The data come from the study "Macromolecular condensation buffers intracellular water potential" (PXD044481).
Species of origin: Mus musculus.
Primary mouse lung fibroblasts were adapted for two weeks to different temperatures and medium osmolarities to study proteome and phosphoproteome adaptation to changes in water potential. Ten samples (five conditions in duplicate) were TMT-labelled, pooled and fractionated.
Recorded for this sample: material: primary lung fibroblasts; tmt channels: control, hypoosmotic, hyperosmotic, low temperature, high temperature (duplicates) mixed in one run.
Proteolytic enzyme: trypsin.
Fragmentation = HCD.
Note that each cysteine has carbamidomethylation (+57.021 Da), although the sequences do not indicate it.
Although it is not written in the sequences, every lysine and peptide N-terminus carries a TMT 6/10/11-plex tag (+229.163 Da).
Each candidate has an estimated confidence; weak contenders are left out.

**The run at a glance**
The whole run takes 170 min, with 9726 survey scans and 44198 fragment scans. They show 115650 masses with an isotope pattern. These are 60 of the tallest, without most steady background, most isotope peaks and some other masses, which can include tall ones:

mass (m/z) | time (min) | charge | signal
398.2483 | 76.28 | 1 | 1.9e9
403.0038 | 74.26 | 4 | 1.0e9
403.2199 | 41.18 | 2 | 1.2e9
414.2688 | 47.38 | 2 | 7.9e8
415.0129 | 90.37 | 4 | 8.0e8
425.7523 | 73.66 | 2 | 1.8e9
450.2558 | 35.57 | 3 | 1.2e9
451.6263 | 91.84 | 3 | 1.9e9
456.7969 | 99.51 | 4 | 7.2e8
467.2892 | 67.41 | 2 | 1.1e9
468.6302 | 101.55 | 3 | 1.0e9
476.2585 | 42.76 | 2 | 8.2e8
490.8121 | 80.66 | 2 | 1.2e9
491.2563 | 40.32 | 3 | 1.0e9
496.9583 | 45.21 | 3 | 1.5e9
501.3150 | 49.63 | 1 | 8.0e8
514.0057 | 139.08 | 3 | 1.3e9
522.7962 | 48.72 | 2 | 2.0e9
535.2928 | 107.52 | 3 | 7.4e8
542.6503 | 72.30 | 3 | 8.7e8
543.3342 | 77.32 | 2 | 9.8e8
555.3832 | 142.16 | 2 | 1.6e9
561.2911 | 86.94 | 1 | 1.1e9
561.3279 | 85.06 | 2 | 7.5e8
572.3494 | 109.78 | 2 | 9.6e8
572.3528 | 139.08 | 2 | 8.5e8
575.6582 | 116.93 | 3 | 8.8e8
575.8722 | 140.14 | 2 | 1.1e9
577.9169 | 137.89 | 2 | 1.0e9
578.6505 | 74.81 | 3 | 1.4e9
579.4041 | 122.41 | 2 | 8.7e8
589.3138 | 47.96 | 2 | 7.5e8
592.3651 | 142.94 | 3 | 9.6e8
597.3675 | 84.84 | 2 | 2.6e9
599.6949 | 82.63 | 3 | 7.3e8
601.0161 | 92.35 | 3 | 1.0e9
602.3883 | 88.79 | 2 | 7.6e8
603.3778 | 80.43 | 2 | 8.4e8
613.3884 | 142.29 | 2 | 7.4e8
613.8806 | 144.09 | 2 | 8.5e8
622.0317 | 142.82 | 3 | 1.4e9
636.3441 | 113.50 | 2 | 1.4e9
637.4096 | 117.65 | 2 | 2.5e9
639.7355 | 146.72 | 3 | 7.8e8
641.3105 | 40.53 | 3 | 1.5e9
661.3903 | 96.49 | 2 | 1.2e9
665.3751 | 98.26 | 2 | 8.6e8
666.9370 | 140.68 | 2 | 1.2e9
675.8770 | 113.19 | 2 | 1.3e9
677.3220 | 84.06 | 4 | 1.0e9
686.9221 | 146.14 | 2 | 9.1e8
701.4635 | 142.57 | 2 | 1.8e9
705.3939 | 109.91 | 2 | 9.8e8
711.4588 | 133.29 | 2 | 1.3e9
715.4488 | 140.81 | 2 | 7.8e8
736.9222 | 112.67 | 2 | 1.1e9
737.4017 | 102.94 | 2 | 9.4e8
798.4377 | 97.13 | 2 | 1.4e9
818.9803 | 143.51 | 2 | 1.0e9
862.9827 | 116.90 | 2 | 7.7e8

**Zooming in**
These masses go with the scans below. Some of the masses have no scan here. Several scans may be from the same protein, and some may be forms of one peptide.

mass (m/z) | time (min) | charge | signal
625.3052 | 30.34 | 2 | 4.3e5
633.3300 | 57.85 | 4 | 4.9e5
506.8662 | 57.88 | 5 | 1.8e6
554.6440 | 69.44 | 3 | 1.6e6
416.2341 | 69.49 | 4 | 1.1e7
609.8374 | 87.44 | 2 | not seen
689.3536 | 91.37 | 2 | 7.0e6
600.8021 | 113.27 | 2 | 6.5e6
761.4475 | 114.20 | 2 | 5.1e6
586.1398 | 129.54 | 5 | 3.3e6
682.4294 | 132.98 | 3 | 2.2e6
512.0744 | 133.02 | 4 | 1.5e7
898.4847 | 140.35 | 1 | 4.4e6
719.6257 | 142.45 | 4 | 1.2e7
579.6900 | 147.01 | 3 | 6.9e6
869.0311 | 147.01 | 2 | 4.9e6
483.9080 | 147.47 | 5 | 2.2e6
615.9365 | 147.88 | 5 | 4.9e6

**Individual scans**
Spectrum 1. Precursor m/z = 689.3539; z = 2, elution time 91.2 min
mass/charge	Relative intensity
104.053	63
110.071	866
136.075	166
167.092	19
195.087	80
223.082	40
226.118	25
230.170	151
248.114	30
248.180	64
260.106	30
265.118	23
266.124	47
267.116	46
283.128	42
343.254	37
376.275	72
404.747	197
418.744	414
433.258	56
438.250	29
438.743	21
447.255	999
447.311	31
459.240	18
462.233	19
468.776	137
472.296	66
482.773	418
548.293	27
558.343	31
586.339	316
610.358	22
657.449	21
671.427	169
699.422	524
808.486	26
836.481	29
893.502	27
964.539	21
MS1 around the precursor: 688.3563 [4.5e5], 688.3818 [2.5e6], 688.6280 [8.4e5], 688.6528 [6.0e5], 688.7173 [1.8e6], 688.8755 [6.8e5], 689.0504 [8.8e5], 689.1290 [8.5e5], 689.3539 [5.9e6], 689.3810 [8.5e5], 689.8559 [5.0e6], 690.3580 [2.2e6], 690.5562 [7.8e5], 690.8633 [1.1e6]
Interpretation: LENLHGAMYT
Estimated confidence: very strong
From: E3 ubiquitin-protein ligase RNF181 (Rnf181, Q9CY62)
Identified fragments: 104.053 immonium M | 110.071 immonium H | 136.075 immonium Y | 167.092 int(HG-28) | 195.087 int(HG) | 230.170 whole tag | 260.106 int(GAM) | 265.118 y2-18 | 266.124 int(HGA) | 283.128 y2 | 343.254 b1 | 418.744 b5^2 | 438.250 b6-18^2 | 438.743 b6-17^2 | 447.255 b6^2 | 472.296 b2 | 482.773 b7^2 | 548.293 b8^2 | 558.343 a3 | 586.339 b3 | 671.427 a4 | 699.422 b4 | 808.486 a5 | 836.481 b5 | 893.502 b6 | 964.539 b7

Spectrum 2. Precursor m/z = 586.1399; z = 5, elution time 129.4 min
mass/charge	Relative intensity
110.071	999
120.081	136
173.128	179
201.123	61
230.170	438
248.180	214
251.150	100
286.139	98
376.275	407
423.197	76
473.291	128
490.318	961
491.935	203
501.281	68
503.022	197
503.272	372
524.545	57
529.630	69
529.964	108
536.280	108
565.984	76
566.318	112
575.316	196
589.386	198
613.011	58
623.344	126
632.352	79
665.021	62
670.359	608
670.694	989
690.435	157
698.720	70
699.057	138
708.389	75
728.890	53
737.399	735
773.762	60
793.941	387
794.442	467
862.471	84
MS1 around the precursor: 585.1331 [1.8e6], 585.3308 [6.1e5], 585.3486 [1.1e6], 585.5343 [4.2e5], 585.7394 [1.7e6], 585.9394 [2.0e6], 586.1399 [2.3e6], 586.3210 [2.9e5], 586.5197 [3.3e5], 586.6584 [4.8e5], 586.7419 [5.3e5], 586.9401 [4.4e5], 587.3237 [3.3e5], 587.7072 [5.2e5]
Interpretation: KEREEDIDLHLGDILTVNK with an M+2 precursor
Estimated confidence: very strong
From: Phosphatidylinositol 3-kinase regulatory subunit alpha (Pik3r1, P26450)
Identified fragments: 110.071 immonium H | 173.128 int(TV-28) | 201.123 int(TV) | 230.170 whole tag | 251.150 int(LH) | 286.139 int(LGD) | 376.275 y1 | 423.197 int(HLGD) | 473.291 y2-17 | 490.318 y2 | 491.935 b8^3 | 529.630 b9^3 | 529.964 b9^3 M+1 | 575.316 b10^3 | 589.386 y3 | 613.011 b11^3 | 623.344 b6^2 | 670.359 b13^3 | 670.694 b13^3 M+1 | 690.435 y4 | 728.890 b8-17^2 | 737.399 b8^2 | 793.941 b9^2 | 794.442 b9^2 M+1 | 862.471 b10^2

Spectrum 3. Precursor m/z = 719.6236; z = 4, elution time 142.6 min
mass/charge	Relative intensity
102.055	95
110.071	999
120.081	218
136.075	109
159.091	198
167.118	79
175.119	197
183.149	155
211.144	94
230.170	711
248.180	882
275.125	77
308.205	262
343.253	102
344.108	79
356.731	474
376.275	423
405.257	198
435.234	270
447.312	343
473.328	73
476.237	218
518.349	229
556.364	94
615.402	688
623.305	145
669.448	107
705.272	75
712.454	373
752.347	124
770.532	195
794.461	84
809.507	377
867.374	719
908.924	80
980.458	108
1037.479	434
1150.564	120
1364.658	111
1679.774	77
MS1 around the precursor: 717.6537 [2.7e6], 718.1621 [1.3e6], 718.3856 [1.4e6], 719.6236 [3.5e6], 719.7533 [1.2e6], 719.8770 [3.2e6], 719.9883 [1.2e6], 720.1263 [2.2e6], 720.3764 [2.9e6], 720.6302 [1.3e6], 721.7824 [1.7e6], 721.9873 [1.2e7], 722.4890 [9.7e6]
Interpretation: MDFEDLGLVDWEHHLPPPAAK
Estimated confidence: very strong
From: E3 ubiquitin-protein ligase RNF181 (Rnf181, Q9CY62)
Identified fragments: 102.055 immonium E | 110.071 immonium H | 120.081 immonium F | 159.091 immonium W | 183.149 int(LP-28) | 211.144 int(LP) | 230.170 whole tag | 275.125 int(HH) | 308.205 y4^2 | 356.731 y5^2 | 376.275 y1 | 405.257 y6^2 | 447.312 y2 | 476.237 b2 | 518.349 y3 | 615.402 y4 | 623.305 b3 | 712.454 y5 | 752.347 b4 | 809.507 y6 | 867.374 b5 | 908.924 b13^2 | 980.458 b6 | 1037.479 b7 | 1150.564 b8 | 1364.658 b10 | 1679.774 b12

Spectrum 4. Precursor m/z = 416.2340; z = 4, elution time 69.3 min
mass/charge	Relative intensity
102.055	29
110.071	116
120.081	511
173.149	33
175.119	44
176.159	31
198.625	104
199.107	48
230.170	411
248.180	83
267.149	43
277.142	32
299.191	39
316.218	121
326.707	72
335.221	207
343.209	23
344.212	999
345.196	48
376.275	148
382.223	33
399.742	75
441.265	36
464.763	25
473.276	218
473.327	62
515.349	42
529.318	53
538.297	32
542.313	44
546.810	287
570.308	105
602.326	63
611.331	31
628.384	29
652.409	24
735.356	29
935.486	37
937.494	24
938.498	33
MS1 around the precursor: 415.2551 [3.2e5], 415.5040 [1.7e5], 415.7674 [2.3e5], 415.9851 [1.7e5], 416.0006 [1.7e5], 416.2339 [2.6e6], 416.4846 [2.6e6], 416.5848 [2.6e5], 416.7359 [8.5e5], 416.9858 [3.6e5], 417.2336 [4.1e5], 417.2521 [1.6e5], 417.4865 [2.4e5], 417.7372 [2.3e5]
Interpretation: NPEFFEHRK
Estimated confidence: very strong
From: Bifunctional 3'-phosphoadenosine 5'-phosphosulfate synthase 1 (Papss1, Q60967)
Identified fragments: 102.055 immonium E | 110.071 immonium H | 120.081 immonium F | 230.170 whole tag | 316.218 a1 | 326.707 y3-17^2 | 335.221 y3^2 | 344.212 b1 | 376.275 y1 | 399.742 y4^2 | 441.265 b2 | 464.763 y5-17^2 | 473.276 y5^2 | 515.349 y2-17 | 538.297 y6-17^2 | 542.313 a3 | 546.810 y6^2 | 570.308 b3 | 602.326 y7-18^2 | 611.331 y7^2 | 652.409 y3-17

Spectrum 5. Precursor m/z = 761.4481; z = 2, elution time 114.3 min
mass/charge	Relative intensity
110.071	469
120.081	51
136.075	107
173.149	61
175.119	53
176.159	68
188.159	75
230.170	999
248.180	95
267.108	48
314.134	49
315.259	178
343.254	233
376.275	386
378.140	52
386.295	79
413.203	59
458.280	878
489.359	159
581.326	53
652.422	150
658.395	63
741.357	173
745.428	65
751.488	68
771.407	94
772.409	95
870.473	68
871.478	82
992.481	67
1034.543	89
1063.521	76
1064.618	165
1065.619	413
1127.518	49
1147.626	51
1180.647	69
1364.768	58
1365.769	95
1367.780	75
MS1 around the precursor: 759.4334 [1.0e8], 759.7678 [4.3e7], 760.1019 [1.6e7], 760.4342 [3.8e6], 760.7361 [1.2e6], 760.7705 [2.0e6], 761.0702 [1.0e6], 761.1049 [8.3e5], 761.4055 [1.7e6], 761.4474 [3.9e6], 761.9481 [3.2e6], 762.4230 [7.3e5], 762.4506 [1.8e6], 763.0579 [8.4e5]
Interpretation: LDPSEVYLK
Estimated confidence: very strong
From: Membrane-associated guanylate kinase, WW and PDZ domain-containing protein 3 (Magi3, Q9EQJ9)
Identified fragments: 136.075 immonium Y | 230.170 whole tag | 314.134 int(PSE) | 315.259 a1 | 343.254 b1 | 376.275 y1 | 413.203 int(PSEV) | 458.280 b2 | 489.359 y2 | 652.422 y3 | 751.488 y4 | 771.407 b5 | 870.473 b6 | 1064.618 y7

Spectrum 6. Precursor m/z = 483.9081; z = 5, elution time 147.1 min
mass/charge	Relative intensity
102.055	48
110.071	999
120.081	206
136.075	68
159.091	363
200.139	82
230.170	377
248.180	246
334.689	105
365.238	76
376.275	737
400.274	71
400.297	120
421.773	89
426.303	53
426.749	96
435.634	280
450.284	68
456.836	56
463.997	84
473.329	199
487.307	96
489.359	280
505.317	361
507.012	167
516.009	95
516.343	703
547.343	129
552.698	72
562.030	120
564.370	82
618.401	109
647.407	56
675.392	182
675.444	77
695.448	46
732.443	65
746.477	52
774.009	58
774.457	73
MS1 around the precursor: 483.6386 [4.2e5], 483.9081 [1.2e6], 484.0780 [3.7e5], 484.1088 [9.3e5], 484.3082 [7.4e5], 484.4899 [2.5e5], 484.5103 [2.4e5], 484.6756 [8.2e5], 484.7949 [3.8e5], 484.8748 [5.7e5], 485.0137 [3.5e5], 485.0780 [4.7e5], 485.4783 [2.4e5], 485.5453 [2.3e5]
Interpretation: not identified

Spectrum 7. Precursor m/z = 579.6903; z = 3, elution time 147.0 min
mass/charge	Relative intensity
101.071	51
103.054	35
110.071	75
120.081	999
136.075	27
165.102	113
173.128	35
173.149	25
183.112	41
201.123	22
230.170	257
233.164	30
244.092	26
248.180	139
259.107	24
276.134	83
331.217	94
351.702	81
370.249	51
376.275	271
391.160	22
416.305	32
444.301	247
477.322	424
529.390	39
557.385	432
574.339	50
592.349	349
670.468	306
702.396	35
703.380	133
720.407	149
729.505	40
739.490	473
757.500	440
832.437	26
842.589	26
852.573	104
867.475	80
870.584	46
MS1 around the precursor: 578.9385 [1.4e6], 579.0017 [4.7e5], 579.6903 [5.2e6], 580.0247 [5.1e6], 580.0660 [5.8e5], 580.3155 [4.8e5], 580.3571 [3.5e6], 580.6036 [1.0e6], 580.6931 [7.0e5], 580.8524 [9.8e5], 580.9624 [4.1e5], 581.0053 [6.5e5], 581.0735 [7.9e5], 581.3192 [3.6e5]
Interpretation: TLLLSIFQDTK
Estimated confidence: very strong
From: ERO1-like protein beta (Ero1b, Q8R2E9)
Identified fragments: 101.071 immonium Q | 120.081 immonium F | 173.128 int(LS-28) | 183.112 int(LS-18) | 201.123 int(LS) | 230.170 whole tag | 244.092 int(QD) | 276.134 int(FQ) | 331.217 b1 | 351.702 y4-18^2 | 376.275 y1 | 391.160 int(FQD) | 416.305 a2 | 444.301 b2 | 477.322 y2 | 529.390 a3 | 557.385 b3 | 574.339 y3-18 | 592.349 y3 | 670.468 b4 | 702.396 y4-18 | 703.380 y4-17 | 720.407 y4 | 729.505 a5 | 739.490 b5-18 | 757.500 b5 | 842.589 a6 | 852.573 b6-18 | 867.475 y5 | 870.584 b6

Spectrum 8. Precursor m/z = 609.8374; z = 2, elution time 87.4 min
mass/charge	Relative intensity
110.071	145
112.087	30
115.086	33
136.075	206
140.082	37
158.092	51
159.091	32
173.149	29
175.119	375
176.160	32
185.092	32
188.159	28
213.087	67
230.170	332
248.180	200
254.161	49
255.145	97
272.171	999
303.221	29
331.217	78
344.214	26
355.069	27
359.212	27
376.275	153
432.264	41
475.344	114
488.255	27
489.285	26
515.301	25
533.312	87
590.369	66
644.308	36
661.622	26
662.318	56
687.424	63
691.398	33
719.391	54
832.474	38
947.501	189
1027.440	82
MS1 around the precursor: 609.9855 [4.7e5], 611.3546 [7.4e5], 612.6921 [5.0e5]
Interpretation: TTTWLDPR
Estimated confidence: very strong
From: Membrane-associated guanylate kinase, WW and PDZ domain-containing protein 3 (Magi3, Q9EQJ9)
Identified fragments: 112.087 immonium R-17 | 158.092 y1-17 | 159.091 immonium W | 175.119 y1 | 185.092 int(DP-28) | 213.087 int(DP) | 230.170 whole tag | 254.161 y2-18 | 255.145 y2-17 | 272.171 y2 | 303.221 a1 | 331.217 b1 | 432.264 b2 | 515.301 b3-18 | 533.312 b3 | 691.398 a4 | 719.391 b4 | 832.474 b5 | 947.501 b6

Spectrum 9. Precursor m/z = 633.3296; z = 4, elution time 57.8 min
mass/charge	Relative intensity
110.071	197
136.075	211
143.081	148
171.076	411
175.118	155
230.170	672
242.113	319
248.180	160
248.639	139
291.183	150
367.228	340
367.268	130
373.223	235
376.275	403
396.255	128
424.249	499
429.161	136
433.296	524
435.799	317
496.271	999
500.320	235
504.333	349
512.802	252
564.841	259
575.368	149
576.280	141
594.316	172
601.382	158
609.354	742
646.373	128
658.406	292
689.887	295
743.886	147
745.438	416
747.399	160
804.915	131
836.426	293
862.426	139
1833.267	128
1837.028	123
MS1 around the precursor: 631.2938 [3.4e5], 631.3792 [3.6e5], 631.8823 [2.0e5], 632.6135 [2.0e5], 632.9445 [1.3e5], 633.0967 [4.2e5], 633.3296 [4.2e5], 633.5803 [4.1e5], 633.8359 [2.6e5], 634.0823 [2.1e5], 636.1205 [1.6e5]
Interpretation: HELPTDDDSYEEHKK
Estimated confidence: very strong
From: E3 ubiquitin-protein ligase RNF181 (Rnf181, Q9CY62)
Identified fragments: 110.071 immonium H | 136.075 immonium Y | 230.170 whole tag | 248.639 b2^2 | 367.228 b1 | 367.268 y2^2 | 376.275 y1 | 429.161 int(PTDD) | 435.799 y3^2 | 496.271 b2 | 500.320 y4^2 | 564.841 y5^2 | 609.354 b3 | 646.373 y6^2 | 689.887 y7^2 | 747.399 y8^2 | 804.915 y9^2 | 862.426 y10^2

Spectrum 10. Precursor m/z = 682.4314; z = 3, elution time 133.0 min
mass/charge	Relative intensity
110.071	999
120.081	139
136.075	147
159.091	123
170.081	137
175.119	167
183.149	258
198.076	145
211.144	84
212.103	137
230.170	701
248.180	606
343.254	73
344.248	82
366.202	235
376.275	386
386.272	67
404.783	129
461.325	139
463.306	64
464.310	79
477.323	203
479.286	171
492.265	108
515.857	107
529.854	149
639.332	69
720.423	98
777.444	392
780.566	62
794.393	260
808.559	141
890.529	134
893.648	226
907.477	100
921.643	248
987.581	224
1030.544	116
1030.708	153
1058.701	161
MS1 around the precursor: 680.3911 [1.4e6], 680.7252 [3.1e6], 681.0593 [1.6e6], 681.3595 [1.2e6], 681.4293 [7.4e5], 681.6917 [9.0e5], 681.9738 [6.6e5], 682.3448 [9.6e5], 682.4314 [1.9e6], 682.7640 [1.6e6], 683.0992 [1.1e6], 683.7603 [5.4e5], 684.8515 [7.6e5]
Interpretation: RPVLLLHPLGGWTK
Estimated confidence: very strong
From: Bifunctional 3'-phosphoadenosine 5'-phosphosulfate synthase 1 (Papss1, Q60967)
Identified fragments: 110.071 immonium H | 159.091 immonium W | 183.149 int(PL-28) | 211.144 int(PL) | 230.170 whole tag | 376.275 y1 | 386.272 b1 | 404.783 b5^2 | 461.325 b6^2 | 477.323 y2 | 529.854 b7^2 | 720.423 y4 | 777.444 y5 | 780.566 a5 | 808.559 b5 | 890.529 y6 | 893.648 a6 | 921.643 b6 | 987.581 y7 | 1030.708 a7 | 1058.701 b7

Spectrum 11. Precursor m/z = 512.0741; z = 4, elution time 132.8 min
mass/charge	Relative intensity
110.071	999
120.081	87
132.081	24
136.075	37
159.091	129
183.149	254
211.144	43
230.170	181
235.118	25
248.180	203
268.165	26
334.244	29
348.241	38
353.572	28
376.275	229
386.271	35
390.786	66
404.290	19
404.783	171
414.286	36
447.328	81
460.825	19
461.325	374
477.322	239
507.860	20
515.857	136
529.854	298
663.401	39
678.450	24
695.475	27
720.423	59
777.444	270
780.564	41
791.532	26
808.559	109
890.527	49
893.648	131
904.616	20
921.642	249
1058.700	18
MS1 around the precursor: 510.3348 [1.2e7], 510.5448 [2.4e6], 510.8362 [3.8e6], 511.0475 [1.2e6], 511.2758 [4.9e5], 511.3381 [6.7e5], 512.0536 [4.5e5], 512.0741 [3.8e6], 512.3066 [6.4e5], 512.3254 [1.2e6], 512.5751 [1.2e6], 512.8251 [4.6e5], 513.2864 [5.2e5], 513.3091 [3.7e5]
Same neutral mass as scan 10, in a different charge state and at about the same time. Shared peaks include scan 10's b6^2, b7, b7^2, y1, y2, y4, y5 and y6.
Interpretation: RPVLLLHPLGGWTK
Estimated confidence: very strong
From: Bifunctional 3'-phosphoadenosine 5'-phosphosulfate synthase 1 (Papss1, Q60967)
Identified fragments: 110.071 immonium H | 159.091 immonium W | 183.149 int(PL-28) | 211.144 int(PL) | 230.170 whole tag | 235.118 int(HP) | 268.165 int(PLG) | 348.241 b4^2 | 353.572 b7^3 | 376.275 y1 | 386.271 b1 | 404.783 b5^2 | 461.325 b6^2 | 477.322 y2 | 529.854 b7^2 | 663.401 y3 | 678.450 b4-17 | 695.475 b4 | 720.423 y4 | 777.444 y5 | 780.564 a5 | 791.532 b5-17 | 808.559 b5 | 890.527 y6 | 893.648 a6 | 904.616 b6-17 | 921.642 b6 | 1058.700 b7

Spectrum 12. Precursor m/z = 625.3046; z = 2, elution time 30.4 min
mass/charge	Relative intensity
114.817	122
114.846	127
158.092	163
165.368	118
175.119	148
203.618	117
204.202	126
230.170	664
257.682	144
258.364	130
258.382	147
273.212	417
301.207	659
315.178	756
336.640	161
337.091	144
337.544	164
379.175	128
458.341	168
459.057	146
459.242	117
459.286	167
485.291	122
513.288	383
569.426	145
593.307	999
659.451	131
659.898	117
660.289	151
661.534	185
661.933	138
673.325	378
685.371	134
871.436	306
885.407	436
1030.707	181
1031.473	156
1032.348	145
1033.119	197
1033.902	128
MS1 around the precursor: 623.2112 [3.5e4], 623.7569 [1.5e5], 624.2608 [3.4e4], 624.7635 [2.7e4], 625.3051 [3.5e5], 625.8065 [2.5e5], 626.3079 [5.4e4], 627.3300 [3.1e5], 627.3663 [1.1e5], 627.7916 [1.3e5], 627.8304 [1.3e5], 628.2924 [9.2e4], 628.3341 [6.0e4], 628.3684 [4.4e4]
Interpretation: APDATADM(+15.99)GR
Estimated confidence: very strong
From: Alpha-mannosidase 2C1 (Man2c1, Q91W89)
Identified fragments: 158.092 y1-17 | 175.119 y1 | 230.170 whole tag | 273.212 a1 | 301.207 b1 | 315.178 y3-64 | 379.175 y3 | 485.291 a3 | 513.288 b3 | 593.307 parent-64^2 | 673.325 y7-64 | 685.371 b5 | 871.436 b7 | 885.407 y9-64

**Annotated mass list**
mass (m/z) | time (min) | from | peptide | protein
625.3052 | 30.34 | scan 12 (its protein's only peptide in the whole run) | APDATADM(+15.99)GR | Man2c1 (rests on one peptide)
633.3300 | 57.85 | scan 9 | HELPTDDDSYEEHKK | Rnf181
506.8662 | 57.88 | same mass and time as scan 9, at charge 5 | HELPTDDDSYEEHKK | Rnf181
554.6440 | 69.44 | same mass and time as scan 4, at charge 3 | NPEFFEHRK | Papss1
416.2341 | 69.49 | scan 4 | NPEFFEHRK | Papss1
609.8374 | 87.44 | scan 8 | TTTWLDPR | Magi3
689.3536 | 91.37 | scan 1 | LENLHGAMYT | Rnf181
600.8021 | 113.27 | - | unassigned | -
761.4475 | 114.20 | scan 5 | LDPSEVYLK | Magi3
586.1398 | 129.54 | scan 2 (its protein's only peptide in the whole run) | KEREEDIDLHLGDILTVNK with an M+2 precursor | Pik3r1 (rests on one peptide)
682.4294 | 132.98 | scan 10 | RPVLLLHPLGGWTK | Papss1
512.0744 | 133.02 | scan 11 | RPVLLLHPLGGWTK | Papss1
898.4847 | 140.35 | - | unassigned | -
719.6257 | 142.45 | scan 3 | MDFEDLGLVDWEHHLPPPAAK | Rnf181
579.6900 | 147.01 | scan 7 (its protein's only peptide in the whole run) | TLLLSIFQDTK | Ero1b (rests on one peptide)
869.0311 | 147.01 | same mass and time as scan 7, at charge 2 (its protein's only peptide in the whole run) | TLLLSIFQDTK | Ero1b (rests on one peptide)
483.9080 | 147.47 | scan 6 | unassigned | -
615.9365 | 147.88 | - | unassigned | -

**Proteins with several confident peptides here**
- Scans 1, 3 and 9: 3 peptides of E3 ubiquitin-protein ligase RNF181 (Rnf181, Q9CY62). These scans cover residues 48-68, 130-144 and 156-165 of its 165 residues.
- Scans 4, 10 and 11: 2 peptides of Bifunctional 3'-phosphoadenosine 5'-phosphosulfate synthase 1 (Papss1, Q60967). These scans cover residues 340-348 and 446-459 of its 624 residues.
- Scans 5 and 8: 2 peptides of Membrane-associated guanylate kinase, WW and PDZ domain-containing protein 3 (Magi3, Q9EQJ9). These scans cover residues 321-328 and 705-713 of its 1476 residues.